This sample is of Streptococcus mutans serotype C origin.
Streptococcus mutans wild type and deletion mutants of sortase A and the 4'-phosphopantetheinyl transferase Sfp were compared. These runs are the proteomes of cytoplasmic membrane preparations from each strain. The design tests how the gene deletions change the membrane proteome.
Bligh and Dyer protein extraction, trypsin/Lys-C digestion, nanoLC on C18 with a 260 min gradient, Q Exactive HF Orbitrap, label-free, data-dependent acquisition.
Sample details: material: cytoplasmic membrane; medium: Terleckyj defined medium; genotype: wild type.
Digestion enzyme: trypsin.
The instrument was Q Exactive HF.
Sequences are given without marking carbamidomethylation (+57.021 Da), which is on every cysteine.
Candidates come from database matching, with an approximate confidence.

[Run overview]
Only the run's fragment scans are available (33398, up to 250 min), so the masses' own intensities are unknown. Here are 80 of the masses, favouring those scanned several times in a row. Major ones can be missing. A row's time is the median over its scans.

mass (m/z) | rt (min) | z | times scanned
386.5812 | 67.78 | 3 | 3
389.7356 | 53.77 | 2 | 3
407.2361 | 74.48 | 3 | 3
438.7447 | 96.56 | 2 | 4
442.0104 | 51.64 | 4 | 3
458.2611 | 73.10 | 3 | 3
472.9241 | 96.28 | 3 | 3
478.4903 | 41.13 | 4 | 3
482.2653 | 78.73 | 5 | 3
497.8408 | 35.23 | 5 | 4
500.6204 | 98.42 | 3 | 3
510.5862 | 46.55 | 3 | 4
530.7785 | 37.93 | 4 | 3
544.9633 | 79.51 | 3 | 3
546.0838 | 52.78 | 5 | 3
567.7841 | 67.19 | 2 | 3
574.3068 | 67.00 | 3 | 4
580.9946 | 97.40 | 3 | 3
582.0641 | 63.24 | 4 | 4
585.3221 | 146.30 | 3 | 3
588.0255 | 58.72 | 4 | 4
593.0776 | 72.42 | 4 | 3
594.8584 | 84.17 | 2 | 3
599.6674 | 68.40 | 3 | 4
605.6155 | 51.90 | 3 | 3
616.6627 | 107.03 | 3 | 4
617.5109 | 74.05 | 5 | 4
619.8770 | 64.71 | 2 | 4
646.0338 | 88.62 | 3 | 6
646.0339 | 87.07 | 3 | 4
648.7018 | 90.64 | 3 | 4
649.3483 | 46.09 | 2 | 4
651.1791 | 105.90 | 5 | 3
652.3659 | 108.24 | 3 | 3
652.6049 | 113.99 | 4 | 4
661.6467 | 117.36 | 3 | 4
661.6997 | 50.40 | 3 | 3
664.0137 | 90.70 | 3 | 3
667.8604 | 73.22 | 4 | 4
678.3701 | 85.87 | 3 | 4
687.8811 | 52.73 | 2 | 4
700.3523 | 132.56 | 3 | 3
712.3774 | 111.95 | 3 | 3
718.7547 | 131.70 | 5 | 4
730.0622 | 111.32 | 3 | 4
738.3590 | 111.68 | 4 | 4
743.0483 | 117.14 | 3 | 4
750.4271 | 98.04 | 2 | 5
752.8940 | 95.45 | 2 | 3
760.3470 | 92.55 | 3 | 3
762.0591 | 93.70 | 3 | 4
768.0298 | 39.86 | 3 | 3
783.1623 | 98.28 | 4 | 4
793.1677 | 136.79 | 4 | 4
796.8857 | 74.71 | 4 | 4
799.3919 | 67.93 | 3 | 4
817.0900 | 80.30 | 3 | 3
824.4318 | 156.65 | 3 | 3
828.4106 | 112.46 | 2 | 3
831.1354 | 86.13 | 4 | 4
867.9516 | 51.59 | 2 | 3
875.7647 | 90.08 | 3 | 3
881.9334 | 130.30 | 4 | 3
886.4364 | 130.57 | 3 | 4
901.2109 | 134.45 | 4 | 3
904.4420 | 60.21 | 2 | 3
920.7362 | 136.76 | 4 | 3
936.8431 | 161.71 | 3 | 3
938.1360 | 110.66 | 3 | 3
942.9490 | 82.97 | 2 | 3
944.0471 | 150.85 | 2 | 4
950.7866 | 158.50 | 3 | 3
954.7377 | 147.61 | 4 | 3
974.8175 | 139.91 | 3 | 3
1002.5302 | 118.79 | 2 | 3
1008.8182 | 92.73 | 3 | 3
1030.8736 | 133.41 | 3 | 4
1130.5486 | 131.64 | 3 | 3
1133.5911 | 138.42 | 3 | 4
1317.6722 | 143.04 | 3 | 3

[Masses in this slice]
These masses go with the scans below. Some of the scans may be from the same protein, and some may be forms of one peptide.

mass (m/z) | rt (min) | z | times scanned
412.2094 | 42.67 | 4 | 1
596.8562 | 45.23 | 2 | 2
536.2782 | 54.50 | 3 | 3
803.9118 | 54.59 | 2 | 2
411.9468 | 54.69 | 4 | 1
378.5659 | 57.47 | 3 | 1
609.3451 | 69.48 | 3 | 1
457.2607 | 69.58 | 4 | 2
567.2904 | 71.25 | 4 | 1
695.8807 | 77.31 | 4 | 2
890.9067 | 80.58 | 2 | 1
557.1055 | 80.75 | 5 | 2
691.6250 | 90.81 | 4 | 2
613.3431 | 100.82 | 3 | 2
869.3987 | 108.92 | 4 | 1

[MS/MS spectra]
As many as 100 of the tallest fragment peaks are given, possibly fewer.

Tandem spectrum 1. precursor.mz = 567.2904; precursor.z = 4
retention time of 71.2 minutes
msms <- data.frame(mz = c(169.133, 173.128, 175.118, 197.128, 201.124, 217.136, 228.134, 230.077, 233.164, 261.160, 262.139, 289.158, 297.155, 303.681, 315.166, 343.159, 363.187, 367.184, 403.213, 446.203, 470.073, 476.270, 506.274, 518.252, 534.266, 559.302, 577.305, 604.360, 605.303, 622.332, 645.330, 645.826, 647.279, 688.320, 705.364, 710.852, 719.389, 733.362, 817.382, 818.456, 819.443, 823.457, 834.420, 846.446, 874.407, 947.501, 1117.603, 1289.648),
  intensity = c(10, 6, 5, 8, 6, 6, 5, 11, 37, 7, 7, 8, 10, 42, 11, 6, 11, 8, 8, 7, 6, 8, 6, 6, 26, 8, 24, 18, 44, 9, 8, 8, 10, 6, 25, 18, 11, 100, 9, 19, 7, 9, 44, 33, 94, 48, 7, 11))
Fragment ions: 262.139 y2 | 363.187 y3 | 476.270 y4 | 604.360 y5 | 719.389 y6 | 834.420 y7 | 947.501 y8 | 1117.603 y10 | 559.302 y10++ | 1289.648 y12 | 645.330 y12++ | 710.852 y13++ | 534.266 b4 | 605.303 b5 | 733.362 b6 | 367.184 b6++ | 846.446 b7 | 817.382 y7-NH3 | 506.274 a4 | 577.305 a5 | 705.364 a6 | 230.077 internal GDG | 343.159 internal GDGL | 645.826 y12++ isotope
Proposed peptide: VRDYAQIMGDGLIDDKITDK
Probability correct: 99%

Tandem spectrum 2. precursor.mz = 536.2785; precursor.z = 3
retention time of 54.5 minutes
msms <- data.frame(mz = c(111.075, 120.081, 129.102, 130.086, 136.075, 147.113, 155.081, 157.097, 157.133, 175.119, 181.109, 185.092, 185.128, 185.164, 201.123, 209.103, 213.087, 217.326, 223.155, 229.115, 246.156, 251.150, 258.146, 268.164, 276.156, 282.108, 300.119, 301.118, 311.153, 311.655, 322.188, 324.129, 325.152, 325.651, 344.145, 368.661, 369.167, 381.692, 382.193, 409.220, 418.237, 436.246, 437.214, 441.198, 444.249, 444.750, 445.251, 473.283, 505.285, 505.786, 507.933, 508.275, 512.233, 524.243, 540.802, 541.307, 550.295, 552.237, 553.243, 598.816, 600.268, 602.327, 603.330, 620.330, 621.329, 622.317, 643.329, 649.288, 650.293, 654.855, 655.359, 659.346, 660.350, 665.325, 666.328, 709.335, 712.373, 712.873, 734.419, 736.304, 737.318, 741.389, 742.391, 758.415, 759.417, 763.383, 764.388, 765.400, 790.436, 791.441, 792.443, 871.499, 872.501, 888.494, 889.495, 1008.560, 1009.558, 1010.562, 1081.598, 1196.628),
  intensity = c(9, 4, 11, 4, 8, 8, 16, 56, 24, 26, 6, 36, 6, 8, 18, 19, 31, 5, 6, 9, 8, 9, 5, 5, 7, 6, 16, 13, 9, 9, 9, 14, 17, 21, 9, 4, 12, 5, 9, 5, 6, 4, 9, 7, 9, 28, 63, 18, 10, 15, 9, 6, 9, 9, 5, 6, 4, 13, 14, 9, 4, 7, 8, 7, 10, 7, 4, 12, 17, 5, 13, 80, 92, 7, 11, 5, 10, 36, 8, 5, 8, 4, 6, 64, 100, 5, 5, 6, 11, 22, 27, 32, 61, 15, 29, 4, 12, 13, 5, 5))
Fragment ions: 175.119 y1 | 246.156 y2 | 473.283 y4 | 602.327 y5 | 659.346 y6 | 758.415 y7 | 871.499 y8 | 1008.560 y9 | 185.092 b2 | 300.119 b3 | 741.389 y7-NH3 | 282.108 b3-H2O | 157.097 a2 | 322.188 internal AHL | 324.129 internal DAH | 344.145 internal DLD | 437.214 internal LDAH | 441.198 internal PDLD | 512.233 internal PDLDA
Proposed peptide: SPDLDAHLVGENIAR
Probability correct: 99%

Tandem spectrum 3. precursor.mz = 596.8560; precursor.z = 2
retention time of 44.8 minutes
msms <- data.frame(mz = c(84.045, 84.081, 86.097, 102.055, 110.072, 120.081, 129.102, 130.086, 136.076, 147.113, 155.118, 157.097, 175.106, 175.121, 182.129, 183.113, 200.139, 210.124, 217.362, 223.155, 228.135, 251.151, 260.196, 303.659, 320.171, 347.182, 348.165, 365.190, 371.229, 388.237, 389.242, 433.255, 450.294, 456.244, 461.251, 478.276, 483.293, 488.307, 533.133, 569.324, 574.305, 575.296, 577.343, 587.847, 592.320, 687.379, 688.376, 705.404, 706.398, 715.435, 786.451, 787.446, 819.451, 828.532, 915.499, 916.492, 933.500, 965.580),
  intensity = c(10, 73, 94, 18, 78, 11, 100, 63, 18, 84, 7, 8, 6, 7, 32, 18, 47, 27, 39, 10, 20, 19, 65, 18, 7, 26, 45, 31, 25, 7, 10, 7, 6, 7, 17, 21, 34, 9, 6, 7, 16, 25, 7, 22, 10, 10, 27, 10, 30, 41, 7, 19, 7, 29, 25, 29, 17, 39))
Fragment ions: 147.113 y1 | 260.196 y2 | 389.242 y3 | 488.307 y4 | 715.435 y6 | 965.580 y8 | 483.293 y8++ | 228.135 b2 | 365.190 b3 | 478.276 b4 | 592.320 b5 | 705.404 b6 | 129.102 y1-H2O | 130.086 y1-NH3 | 371.229 y3-H2O | 210.124 b2-H2O | 347.182 b3-H2O | 348.165 b3-NH3 | 461.251 b4-NH3 | 574.305 b5-H2O | 575.296 b5-NH3 | 688.376 b6-NH3 | 787.446 b7-NH3 | 915.499 b8-H2O | 916.492 b8-NH3 | 200.139 a2 | 587.847 precursor-H2O++ | 223.155 internal HI-CO | 251.151 internal HI | 456.244 internal NIVE | 84.045 imm. E-H2O | 84.081 imm. K-NH3 | 86.097 imm. L/I | 102.055 imm. E | 110.072 imm. H
Proposed peptide: QVHINIVEIK
Probability correct: 99%

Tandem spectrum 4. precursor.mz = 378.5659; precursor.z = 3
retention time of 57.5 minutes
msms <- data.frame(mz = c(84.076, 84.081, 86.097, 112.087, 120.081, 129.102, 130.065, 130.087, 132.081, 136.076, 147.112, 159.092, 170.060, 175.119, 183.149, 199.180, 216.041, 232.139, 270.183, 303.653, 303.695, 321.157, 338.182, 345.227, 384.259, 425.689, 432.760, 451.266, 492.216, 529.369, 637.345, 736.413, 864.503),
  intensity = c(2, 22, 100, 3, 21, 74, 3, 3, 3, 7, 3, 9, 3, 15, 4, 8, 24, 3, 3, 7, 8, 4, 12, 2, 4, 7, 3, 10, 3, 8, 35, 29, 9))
Fragment ions: 175.119 y1 | 338.182 y2 | 451.266 y3 | 637.345 y4 | 736.413 y5 | 864.503 y6 | 432.760 y6++ | 270.183 b3 | 321.157 y2-NH3 | 384.259 internal GVKV | 84.081 imm. K-NH3 | 86.097 imm. L/I | 112.087 imm. R-NH3 | 136.076 imm. Y | 159.092 imm. W
Proposed peptide: LGVKVWIYR
Probability correct: 99%

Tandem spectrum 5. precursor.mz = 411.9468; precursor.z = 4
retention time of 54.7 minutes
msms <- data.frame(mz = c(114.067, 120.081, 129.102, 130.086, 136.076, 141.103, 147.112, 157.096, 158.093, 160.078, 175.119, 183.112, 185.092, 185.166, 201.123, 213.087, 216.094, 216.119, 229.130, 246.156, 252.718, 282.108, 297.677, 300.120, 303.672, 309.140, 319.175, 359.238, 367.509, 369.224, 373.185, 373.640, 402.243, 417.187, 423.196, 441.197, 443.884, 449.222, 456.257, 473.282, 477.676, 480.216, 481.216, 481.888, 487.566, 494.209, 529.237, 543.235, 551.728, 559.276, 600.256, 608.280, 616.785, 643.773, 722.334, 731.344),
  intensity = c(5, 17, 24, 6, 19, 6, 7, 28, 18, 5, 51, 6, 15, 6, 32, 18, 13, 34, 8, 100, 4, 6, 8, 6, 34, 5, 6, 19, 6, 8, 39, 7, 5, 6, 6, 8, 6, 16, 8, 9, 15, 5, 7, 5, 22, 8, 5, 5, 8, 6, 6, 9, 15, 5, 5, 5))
Against scan 2, this peptide measures about 37.94 Da heavier. Shared peaks include that scan's b2, b3, y1, y2 and y4.
Fragment ions: 175.119 y1 | 246.156 y2 | 359.238 y3 | 473.282 y4 | 559.276 y10++ | 373.185 y10+++ | 616.785 y11++ | 449.222 y12+++ | 487.566 y13+++ | 185.092 b2 | 300.120 b3 | 643.773 b12++ | 158.093 y1-NH3 | 229.130 y2-NH3 | 456.257 y4-NH3 | 608.280 y11-NH3++ | 722.334 y13-NH3++ | 282.108 b3-H2O | 157.096 a2 | 213.087 internal PD | 441.197 internal PDLD
Proposed peptide: SPDLDAHLVGENIAR with a calcium ion in place of two protons (+37.947 Da) (unlocalised)
Probability correct: 90%

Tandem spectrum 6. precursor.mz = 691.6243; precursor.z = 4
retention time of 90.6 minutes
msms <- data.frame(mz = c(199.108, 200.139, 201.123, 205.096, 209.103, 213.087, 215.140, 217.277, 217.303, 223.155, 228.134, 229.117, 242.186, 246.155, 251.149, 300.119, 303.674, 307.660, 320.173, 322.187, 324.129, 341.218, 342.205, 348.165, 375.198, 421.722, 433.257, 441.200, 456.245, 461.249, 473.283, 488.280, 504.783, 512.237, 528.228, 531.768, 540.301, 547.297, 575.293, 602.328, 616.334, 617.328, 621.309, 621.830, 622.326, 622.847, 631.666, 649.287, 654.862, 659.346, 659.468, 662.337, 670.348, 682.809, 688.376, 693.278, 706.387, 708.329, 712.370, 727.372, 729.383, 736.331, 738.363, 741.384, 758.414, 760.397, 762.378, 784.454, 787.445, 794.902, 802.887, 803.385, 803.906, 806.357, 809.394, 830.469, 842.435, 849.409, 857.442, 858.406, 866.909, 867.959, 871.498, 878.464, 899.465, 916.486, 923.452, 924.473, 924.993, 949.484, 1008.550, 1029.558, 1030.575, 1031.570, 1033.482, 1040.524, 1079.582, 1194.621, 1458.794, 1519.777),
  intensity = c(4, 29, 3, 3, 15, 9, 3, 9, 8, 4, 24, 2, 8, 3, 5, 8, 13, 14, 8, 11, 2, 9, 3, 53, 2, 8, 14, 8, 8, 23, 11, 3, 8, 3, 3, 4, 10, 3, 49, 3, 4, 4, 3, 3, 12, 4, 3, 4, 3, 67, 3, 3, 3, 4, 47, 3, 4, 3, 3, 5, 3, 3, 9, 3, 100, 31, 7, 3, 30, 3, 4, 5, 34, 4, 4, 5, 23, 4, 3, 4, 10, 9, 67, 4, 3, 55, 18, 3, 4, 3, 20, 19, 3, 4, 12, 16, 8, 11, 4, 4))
Relative to scan 2, this peptide measures about 1156.65 Da heavier. Shared peaks include that scan's y2, y4, y5, y6, y7, y8 and y9.
Fragment ions: 246.155 y2 | 473.283 y4 | 602.328 y5 | 659.346 y6 | 758.414 y7 | 871.498 y8 | 1008.550 y9 | 504.783 y9++ | 1079.582 y10 | 540.301 y10++ | 1194.621 y11 | 1519.777 y14 | 760.397 y14++ | 803.906 y15++ | 867.959 y16++ | 348.165 b3 | 461.249 b4 | 575.293 b5 | 688.376 b6 | 787.445 b7 | 916.486 b8 | 622.847 b11++ | 878.464 b16++ | 631.666 b17+++ | 741.384 y7-NH3 | 794.902 y15-H2O++ | 899.465 b8-NH3 | 320.173 a3 | 433.257 a4 | 547.297 a5 | 200.139 internal IN-CO | 201.123 internal VE-CO | 209.103 internal AH | 213.087 internal PD | 223.155 internal HI-CO | 228.134 internal IN | 229.117 internal VE | 242.186 internal IK | 251.149 internal HI | 300.119 internal SPD | 322.187 internal AHL | 324.129 internal DAH | 341.218 internal INI | 342.205 internal IVE | 441.200 internal PDLD | 456.245 internal NIVE | 512.237 internal PDLDA
Proposed peptide: [-17.0265]-QVHINIVEIKSPDLDAHLVGENIAR
Probability correct: 99%

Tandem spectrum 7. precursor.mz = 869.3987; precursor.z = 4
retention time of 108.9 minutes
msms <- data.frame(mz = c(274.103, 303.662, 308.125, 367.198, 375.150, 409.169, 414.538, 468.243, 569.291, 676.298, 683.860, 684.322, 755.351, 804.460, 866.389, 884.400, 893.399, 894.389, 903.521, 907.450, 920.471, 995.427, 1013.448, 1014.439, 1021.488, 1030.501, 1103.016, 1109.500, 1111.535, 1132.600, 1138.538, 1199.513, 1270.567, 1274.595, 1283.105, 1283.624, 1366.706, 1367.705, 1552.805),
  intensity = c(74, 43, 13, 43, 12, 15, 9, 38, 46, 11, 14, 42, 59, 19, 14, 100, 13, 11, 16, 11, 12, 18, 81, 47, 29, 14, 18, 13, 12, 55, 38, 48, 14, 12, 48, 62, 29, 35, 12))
Fragment ions: 367.198 y3 | 468.243 y4 | 569.291 y5 | 684.322 y6 | 755.351 y7 | 884.400 y8 | 1013.448 y9 | 1199.513 y10 | 1270.567 y11 | 1109.500 y19++ | 1283.105 y22++ | 274.103 b3 | 907.450 b17++ | 1021.488 b19++ | 1103.016 b20++ | 1138.538 b21++ | 866.389 y8-H2O | 995.427 y9-H2O | 1274.595 y22-NH3++ | 308.125 internal GYS | 375.150 internal SEGT
Proposed peptide: SEGYSEGTVPLHTLRADIDYAWEEADTTYGK
Probability correct: 90%

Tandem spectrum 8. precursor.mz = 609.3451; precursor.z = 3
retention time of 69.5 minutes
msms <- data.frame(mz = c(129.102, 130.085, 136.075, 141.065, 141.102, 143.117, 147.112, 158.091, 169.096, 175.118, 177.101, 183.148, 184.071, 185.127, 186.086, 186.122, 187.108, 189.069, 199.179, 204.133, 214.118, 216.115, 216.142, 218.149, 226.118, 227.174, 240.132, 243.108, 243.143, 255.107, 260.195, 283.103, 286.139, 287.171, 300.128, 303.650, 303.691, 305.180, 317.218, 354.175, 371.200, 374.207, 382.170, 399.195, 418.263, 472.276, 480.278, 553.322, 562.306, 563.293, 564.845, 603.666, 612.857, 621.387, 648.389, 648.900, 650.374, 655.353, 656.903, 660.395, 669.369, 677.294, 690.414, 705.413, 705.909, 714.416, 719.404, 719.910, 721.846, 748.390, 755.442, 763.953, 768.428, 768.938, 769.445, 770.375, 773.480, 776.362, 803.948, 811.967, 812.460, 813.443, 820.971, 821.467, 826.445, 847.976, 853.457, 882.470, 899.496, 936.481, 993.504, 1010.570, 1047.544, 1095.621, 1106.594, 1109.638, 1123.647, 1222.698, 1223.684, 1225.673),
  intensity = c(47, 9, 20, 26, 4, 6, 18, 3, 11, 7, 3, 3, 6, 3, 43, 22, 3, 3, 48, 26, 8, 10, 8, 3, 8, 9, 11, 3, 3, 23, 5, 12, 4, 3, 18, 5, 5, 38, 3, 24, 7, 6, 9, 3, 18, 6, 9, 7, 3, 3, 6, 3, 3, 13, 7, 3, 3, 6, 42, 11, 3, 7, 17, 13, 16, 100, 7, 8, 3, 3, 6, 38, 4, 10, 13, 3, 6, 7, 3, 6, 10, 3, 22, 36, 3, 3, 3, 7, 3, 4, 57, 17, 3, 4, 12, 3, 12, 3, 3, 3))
Fragment ions: 147.112 y1 | 204.133 y2 | 305.180 y3 | 418.263 y4 | 660.395 y6 | 773.480 y7 | 564.845 y10++ | 621.387 y11++ | 656.903 y12++ | 714.416 y13++ | 763.953 y14++ | 820.971 y15++ | 186.086 b3 | 300.128 b4 | 399.195 b5 | 129.102 y1-H2O | 130.085 y1-NH3 | 186.122 y2-H2O | 187.108 y2-NH3 | 287.171 y3-H2O | 648.389 y12-NH3++ | 705.413 y13-H2O++ | 705.909 y13-NH3++ | 755.442 y14-NH3++ | 811.967 y15-H2O++ | 812.460 y15-NH3++ | 847.976 y16-NH3++ | 283.103 b4-NH3 | 382.170 b5-NH3 | 158.091 a3 | 371.200 a5 | 603.666 precursor-NH3+++ | 185.127 internal AL | 214.118 internal NV | 243.108 internal GAN | 243.143 internal NK | 286.139 internal VDA | 821.467 y15++ isotope
Proposed peptide: GGANVDALRAQLNKLTGK
Probability correct: 99%
Probably co-isolated: IIGDMPIYVAK (2+), giving 218.149 y2 | 227.174 b2 | 317.218 y3 | 480.278 y4 | 690.414 y6 | 936.481 y8 | 993.504 y9

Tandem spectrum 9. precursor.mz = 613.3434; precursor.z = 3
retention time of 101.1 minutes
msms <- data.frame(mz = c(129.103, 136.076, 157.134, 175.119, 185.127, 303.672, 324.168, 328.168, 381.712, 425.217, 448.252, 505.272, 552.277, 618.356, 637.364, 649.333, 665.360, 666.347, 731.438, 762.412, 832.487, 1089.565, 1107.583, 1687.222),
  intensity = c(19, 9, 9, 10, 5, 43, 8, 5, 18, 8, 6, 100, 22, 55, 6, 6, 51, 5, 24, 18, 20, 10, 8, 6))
Fragment ions: 175.119 y1 | 448.252 y4 | 505.272 y5 | 618.356 y6 | 731.438 y7 | 832.487 y8 | 324.168 b3 | 552.277 b5 | 665.360 b6 | 762.412 b7 | 381.712 b7++ | 1107.583 b10 | 1089.565 b10-H2O | 637.364 a6
Proposed peptide: SVHLDLPPFTLIGATTR
Probability correct: 99%

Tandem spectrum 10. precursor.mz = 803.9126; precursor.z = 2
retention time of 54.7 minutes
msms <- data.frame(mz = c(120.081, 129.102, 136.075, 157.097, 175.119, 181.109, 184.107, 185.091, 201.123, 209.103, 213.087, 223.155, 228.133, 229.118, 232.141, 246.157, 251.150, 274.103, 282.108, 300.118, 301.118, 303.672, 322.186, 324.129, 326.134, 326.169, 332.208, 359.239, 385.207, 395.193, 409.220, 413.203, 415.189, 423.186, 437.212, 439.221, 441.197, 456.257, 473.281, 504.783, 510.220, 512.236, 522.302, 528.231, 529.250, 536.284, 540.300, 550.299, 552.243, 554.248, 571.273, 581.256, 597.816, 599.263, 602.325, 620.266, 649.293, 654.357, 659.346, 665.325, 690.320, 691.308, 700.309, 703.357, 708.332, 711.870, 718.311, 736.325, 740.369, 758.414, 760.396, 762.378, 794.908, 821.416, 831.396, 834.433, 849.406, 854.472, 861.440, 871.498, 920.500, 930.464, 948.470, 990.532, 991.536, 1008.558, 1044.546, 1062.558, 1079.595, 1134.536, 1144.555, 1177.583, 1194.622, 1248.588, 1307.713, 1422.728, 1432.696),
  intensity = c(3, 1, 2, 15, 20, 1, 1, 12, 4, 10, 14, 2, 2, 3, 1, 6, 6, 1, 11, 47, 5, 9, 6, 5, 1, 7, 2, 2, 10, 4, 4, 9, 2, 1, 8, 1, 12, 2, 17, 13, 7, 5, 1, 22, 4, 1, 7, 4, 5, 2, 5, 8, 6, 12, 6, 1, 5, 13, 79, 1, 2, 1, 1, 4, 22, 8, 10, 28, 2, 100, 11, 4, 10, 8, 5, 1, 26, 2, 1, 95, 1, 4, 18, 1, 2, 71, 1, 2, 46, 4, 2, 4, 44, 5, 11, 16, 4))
Same neutral mass as scan 2, in a different charge state and at about the same time. The peaks in common include scan 2's y1, y2, y4, y5, y6, y7, y8 and y9.
Fragment ions: 175.119 y1 | 246.157 y2 | 359.239 y3 | 473.281 y4 | 602.325 y5 | 659.346 y6 | 758.414 y7 | 871.498 y8 | 1008.558 y9 | 504.783 y9++ | 1079.595 y10 | 540.300 y10++ | 1194.622 y11 | 597.816 y11++ | 1307.713 y12 | 654.357 y12++ | 1422.728 y13 | 711.870 y13++ | 760.396 y14++ | 185.091 b2 | 300.118 b3 | 413.203 b4 | 528.231 b5 | 599.263 b6 | 736.325 b7 | 849.406 b8 | 948.470 b9 | 1134.536 b11 | 1248.588 b12 | 1432.696 b14 | 456.257 y4-NH3 | 854.472 y8-NH3 | 991.536 y9-NH3 | 1062.558 y10-NH3 | 1177.583 y11-NH3 | 703.357 y13-NH3++ | 282.108 b3-H2O | 395.193 b4-H2O | 510.220 b5-H2O | 581.256 b6-H2O | 718.311 b7-H2O | 831.396 b8-H2O | 930.464 b9-H2O | 157.097 a2 | 385.207 a4 | 571.273 a6 | 708.332 a7 | 821.416 a8 | 794.908 precursor-H2O++ | 181.109 internal AH-CO | 201.123 internal DL-CO | 209.103 internal AH | 213.087 internal PD | 223.155 internal HL-CO | 228.133 internal NI | 229.118 internal DL | 251.150 internal HL | 322.186 internal AHL | 324.129 internal DAH | 326.169 internal PDL | 437.212 internal LDAH | 441.197 internal PDLD | 512.236 internal PDLDA | 649.293 internal PDLDAH
Proposed peptide: SPDLDAHLVGENIAR
Probability correct: 99%

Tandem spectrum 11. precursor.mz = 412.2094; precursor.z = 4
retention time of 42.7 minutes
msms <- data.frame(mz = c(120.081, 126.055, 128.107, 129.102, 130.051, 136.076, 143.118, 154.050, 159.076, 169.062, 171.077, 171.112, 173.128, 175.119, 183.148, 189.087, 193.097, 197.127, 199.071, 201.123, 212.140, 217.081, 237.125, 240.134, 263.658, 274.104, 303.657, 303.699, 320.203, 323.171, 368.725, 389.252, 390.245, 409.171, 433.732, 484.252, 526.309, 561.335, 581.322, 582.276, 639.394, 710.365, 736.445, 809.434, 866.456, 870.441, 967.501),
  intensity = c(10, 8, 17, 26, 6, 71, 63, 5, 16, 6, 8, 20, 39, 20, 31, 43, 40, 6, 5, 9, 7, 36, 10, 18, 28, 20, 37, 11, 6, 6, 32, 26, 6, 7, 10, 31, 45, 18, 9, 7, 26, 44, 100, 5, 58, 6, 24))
Fragment ions: 175.119 y1 | 389.252 y3 | 526.309 y4 | 263.658 y4++ | 639.394 y5 | 320.203 y5++ | 736.445 y6 | 368.725 y6++ | 217.081 b2 | 274.104 b3 | 199.071 b2-H2O | 189.087 a2 | 159.076 internal GT | 173.128 internal TV-CO | 197.127 internal VP | 201.123 internal TV | 136.076 imm. Y
Proposed peptide: SEGYSEGTVPLHTLR
Probability correct: 99%
Probably co-isolated: AVVTGVEMFRK (3+), giving 171.112 b2 | 581.322 y4 | 710.365 y5 | 809.434 y6 | 866.456 y7 | 967.501 y8

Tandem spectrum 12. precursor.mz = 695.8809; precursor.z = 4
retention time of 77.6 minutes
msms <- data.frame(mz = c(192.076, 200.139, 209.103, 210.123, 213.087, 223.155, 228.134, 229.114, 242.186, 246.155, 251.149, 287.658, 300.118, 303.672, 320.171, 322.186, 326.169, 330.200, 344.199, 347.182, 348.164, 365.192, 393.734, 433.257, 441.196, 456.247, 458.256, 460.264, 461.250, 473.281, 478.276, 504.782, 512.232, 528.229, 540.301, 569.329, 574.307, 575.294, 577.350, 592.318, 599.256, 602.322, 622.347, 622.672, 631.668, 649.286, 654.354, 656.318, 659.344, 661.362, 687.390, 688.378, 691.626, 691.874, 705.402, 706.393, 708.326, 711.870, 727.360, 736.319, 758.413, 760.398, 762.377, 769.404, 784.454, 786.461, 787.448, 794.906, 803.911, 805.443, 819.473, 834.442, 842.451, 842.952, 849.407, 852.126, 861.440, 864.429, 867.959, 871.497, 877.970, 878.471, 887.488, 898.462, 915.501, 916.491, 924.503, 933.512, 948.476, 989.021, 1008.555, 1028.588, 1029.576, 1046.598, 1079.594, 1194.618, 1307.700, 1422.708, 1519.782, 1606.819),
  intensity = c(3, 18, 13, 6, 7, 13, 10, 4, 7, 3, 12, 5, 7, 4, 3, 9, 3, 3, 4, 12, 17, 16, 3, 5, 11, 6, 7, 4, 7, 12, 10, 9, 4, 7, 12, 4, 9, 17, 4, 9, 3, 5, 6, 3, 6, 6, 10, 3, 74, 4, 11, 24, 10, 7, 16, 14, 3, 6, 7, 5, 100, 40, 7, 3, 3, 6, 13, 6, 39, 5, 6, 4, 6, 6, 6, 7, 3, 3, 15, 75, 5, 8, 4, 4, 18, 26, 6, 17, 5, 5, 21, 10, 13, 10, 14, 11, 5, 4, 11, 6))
Relative to scan 6, the neutral mass is about 17.03 Da heavier. The peaks in common include scan 6's y9++, y10, y10++, y11, y14, y14++, y15++ and y16++. Moved by the same mass: scan 6's b3 to 365.192, b4 to 478.276, b5 to 592.318, b6 to 705.402, b8 to 933.512.
Fragment ions: 246.155 y2 | 473.281 y4 | 602.322 y5 | 659.344 y6 | 758.413 y7 | 871.497 y8 | 1008.555 y9 | 504.782 y9++ | 1079.594 y10 | 540.301 y10++ | 1194.618 y11 | 1307.700 y12 | 654.354 y12++ | 711.870 y13++ | 1519.782 y14 | 760.398 y14++ | 1606.819 y15 | 803.911 y15++ | 867.959 y16++ | 924.503 y17++ | 989.021 y18++ | 228.134 b2 | 365.192 b3 | 478.276 b4 | 592.318 b5 | 705.402 b6 | 933.512 b8 | 1046.598 b9 | 794.906 y15-H2O++ | 210.123 b2-H2O | 347.182 b3-H2O | 348.164 b3-NH3 | 460.264 b4-H2O | 461.250 b4-NH3 | 574.307 b5-H2O | 575.294 b5-NH3 | 287.658 b5-H2O++ | 687.390 b6-H2O | 688.378 b6-NH3 | 344.199 b6-H2O++ | 786.461 b7-H2O | 787.448 b7-NH3 | 393.734 b7-H2O++ | 915.501 b8-H2O | 916.491 b8-NH3 | 458.256 b8-H2O++ | 1028.588 b9-H2O | 1029.576 b9-NH3 | 842.451 b15-H2O++ | 842.952 b15-NH3++ | 877.970 b16-H2O++ | 878.471 b16-NH3++ | 200.139 a2 | 691.626 precursor-NH3++++ | 209.103 internal AH | 213.087 internal PD | 223.155 internal HI-CO | 242.186 internal IK | 251.149 internal HI | 300.118 internal SPD | 322.186 internal AHL | 326.169 internal PDL | 441.196 internal PDLD | 456.247 internal NIVE | 512.232 internal PDLDA | 691.874 precursor-NH3++++ isotope
Proposed peptide: QVHINIVEIKSPDLDAHLVGENIAR
Probability correct: 99%

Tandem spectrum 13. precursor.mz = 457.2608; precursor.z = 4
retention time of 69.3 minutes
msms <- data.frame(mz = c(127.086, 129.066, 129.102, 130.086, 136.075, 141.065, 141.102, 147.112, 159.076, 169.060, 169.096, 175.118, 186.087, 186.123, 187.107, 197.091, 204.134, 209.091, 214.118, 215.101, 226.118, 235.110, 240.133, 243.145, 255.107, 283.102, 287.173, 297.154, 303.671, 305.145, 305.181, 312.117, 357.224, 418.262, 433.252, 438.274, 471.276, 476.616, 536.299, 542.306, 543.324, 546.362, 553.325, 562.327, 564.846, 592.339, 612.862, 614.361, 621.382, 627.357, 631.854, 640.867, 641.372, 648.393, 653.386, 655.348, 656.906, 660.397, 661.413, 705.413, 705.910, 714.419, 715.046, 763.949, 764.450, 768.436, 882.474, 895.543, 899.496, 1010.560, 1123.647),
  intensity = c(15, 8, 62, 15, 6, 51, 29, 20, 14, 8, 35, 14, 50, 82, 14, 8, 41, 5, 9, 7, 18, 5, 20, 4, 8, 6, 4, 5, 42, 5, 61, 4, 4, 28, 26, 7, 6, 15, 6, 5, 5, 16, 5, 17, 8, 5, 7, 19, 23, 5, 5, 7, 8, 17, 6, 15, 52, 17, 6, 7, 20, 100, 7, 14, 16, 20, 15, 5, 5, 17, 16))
Same neutral mass as scan 8, at another charge and at about the same time. Shared peaks include scan 8's y3, y4, y6, y10++, y11++, y12++, y13++ and y14++.
Fragment ions: 147.112 y1 | 204.134 y2 | 305.181 y3 | 418.262 y4 | 546.362 y5 | 660.397 y6 | 564.846 y10++ | 621.382 y11++ | 656.906 y12++ | 438.274 y12+++ | 714.419 y13++ | 476.616 y13+++ | 763.949 y14++ | 186.087 b3 | 129.102 y1-H2O | 130.086 y1-NH3 | 186.123 y2-H2O | 187.107 y2-NH3 | 287.173 y3-H2O | 648.393 y12-NH3++ | 705.413 y13-H2O++ | 705.910 y13-NH3++ | 283.102 b4-NH3 | 129.066 internal GA | 141.065 internal TG-H2O | 159.076 internal TG | 214.118 internal NV | 215.101 internal VD | 243.145 internal NK | 764.450 y14++ isotope
Proposed peptide: GGANVDALRAQLNKLTGK
Probability correct: 99%

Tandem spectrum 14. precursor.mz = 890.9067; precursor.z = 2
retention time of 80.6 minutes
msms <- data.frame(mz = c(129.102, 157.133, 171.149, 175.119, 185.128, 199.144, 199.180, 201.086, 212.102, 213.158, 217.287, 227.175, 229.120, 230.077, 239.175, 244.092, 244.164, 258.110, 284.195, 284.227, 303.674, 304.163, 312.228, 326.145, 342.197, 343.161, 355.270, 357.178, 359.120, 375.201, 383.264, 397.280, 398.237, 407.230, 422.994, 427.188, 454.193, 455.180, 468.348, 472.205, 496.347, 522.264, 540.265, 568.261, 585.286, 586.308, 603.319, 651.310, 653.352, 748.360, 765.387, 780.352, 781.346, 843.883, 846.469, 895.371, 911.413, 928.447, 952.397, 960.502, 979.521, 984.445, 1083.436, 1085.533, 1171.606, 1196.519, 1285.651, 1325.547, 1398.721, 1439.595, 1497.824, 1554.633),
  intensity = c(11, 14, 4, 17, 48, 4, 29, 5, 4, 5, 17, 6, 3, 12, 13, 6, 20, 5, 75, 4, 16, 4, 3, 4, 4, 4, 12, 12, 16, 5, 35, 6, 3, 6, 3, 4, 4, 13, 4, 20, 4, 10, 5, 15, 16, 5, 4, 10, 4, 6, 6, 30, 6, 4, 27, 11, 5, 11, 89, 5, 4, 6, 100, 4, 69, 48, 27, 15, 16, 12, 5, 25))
Fragment ions: 175.119 y1 | 304.163 y2 | 375.201 y3 | 522.264 y4 | 651.310 y5 | 780.352 y6 | 895.371 y7 | 952.397 y8 | 1083.436 y9 | 1196.519 y10 | 1325.547 y11 | 1439.595 y12 | 1554.633 y13 | 227.175 b2 | 342.197 b3 | 585.286 b5 | 568.261 b5-NH3 | 984.445 b9-NH3 | 199.180 a2 | 201.086 internal AE | 229.120 internal LD | 230.077 internal DN | 244.092 internal NE | 343.161 internal LDN | 357.178 internal NEL | 359.120 internal DNE | 472.205 internal LDNE
Proposed peptide: ILDNELMGDEEFAER
Probability correct: 99%
Probably co-isolated: ALVVINPNNPTGALYPK (2+), giving 185.128 b2 | 244.164 y2 | 284.195 b3 | 383.264 b4 | 407.230 y3 | 496.347 b5 | 846.469 y8 | 1171.606 y11 | 1285.651 y12

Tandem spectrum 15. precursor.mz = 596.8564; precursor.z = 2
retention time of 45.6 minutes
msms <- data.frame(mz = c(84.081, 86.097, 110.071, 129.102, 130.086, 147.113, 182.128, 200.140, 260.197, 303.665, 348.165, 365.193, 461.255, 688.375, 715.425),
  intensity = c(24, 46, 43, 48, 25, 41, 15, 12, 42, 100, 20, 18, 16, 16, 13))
Same precursor as scan 3. The peaks in common include scan 3's b3, y1, y2 and y6.
Fragment ions: 147.113 y1 | 260.197 y2 | 715.425 y6 | 365.193 b3 | 129.102 y1-H2O | 130.086 y1-NH3 | 348.165 b3-NH3 | 461.255 b4-NH3 | 688.375 b6-NH3 | 200.140 a2 | 84.081 imm. K-NH3 | 86.097 imm. L/I | 110.071 imm. H
Proposed peptide: QVHINIVEIK
Probability correct: 90%

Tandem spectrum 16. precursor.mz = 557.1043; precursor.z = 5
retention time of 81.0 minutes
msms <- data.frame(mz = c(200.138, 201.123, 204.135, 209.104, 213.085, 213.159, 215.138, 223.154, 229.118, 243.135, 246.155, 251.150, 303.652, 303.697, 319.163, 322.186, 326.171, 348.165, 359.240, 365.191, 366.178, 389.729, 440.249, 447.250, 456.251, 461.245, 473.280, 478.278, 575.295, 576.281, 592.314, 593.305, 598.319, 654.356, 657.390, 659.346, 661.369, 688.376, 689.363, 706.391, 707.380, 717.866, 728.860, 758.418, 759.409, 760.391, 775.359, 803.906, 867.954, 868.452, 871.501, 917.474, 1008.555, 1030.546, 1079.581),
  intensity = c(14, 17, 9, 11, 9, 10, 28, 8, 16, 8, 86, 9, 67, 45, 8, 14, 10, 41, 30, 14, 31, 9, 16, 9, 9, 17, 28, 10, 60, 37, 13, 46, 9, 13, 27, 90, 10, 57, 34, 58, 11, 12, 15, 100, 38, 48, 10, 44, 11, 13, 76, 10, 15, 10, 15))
Against scan 12, this peptide measures about 0.99 Da heavier. Shared peaks include that scan's y7, y8, y9, y10, y12++, y14++, y15++ and y16++. Shifted by that mass: scan 12's b2 to 229.118, b3 to 366.178, b5 to 593.305, b6 to 706.391.
Fragment ions: 246.155 y2 | 359.240 y3 | 473.280 y4 | 659.346 y6 | 758.418 y7 | 871.501 y8 | 1008.555 y9 | 1079.581 y10 | 654.356 y12++ | 760.391 y14++ | 803.906 y15++ | 867.954 y16++ | 229.118 b2 | 366.178 b3 | 593.305 b5 | 706.391 b6 | 456.251 y4-NH3 | 348.165 b3-H2O | 461.245 b4-H2O | 575.295 b5-H2O | 576.281 b5-NH3 | 688.376 b6-H2O | 689.363 b6-NH3 | 917.474 b8-NH3 | 1030.546 b9-NH3 | 201.123 a2 | 209.104 internal AH | 213.085 internal PD | 213.159 internal IV | 215.138 internal EI-CO | 223.154 internal HI-CO | 243.135 internal EI | 251.150 internal HI | 322.186 internal AHL | 326.171 internal PDL | 365.191 internal HIN | 478.278 internal HINI | 868.452 y16++ isotope
Proposed peptide: Q[+0.9840]VHINIVEIKSPDLDAHLVGENIAR
Probability correct: 80%
Next best: QVHIN[+0.9840]IVEIKSPDLDAHLVGENIAR - 20%

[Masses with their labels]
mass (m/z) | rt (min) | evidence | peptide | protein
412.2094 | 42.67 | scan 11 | SEGYSEGTVPLHTLR | rpsC
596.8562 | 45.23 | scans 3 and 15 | QVHINIVEIK | rpsC
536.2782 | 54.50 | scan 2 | SPDLDAHLVGENIAR | rpsC
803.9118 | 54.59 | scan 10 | SPDLDAHLVGENIAR | rpsC
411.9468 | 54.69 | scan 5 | SPDLDAHLVGENIAR with a calcium ion in place of two protons (+37.947 Da) (unlocalised) | rpsC
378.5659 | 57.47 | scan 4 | LGVKVWIYR | rpsC
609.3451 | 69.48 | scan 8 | GGANVDALRAQLNKLTGK | rpsC
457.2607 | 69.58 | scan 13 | GGANVDALRAQLNKLTGK | rpsC
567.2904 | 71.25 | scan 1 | VRDYAQIMGDGLIDDKITDK | ruvB
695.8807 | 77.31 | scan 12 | QVHINIVEIKSPDLDAHLVGENIAR | rpsC
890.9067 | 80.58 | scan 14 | ILDNELMGDEEFAER | ruvB
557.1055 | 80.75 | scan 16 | Q[+0.9840]VHINIVEIKSPDLDAHLVGENIAR (site uncertain) | rpsC
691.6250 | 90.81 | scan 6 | [-17.0265]-QVHINIVEIKSPDLDAHLVGENIAR | rpsC
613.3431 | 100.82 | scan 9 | SVHLDLPPFTLIGATTR | ruvB
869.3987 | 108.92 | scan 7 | SEGYSEGTVPLHTLRADIDYAWEEADTTYGK | rpsC

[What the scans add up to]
- Scans 1, 9 and 14: 3 peptides of Holliday junction branch migration complex subunit RuvB (ruvB, Q8DWI4). These scans cover residues 17-31, 157-173 and 240-259 of its 344 residues.
- Scans 2, 3, 4, 5, 6, 7, 8, 10, 11, 12, 13, 15 and 16: 7 peptides of Small ribosomal subunit protein uS3 (rpsC, P59186). These scans cover residues 79-121 and 164-203 of its 217 residues.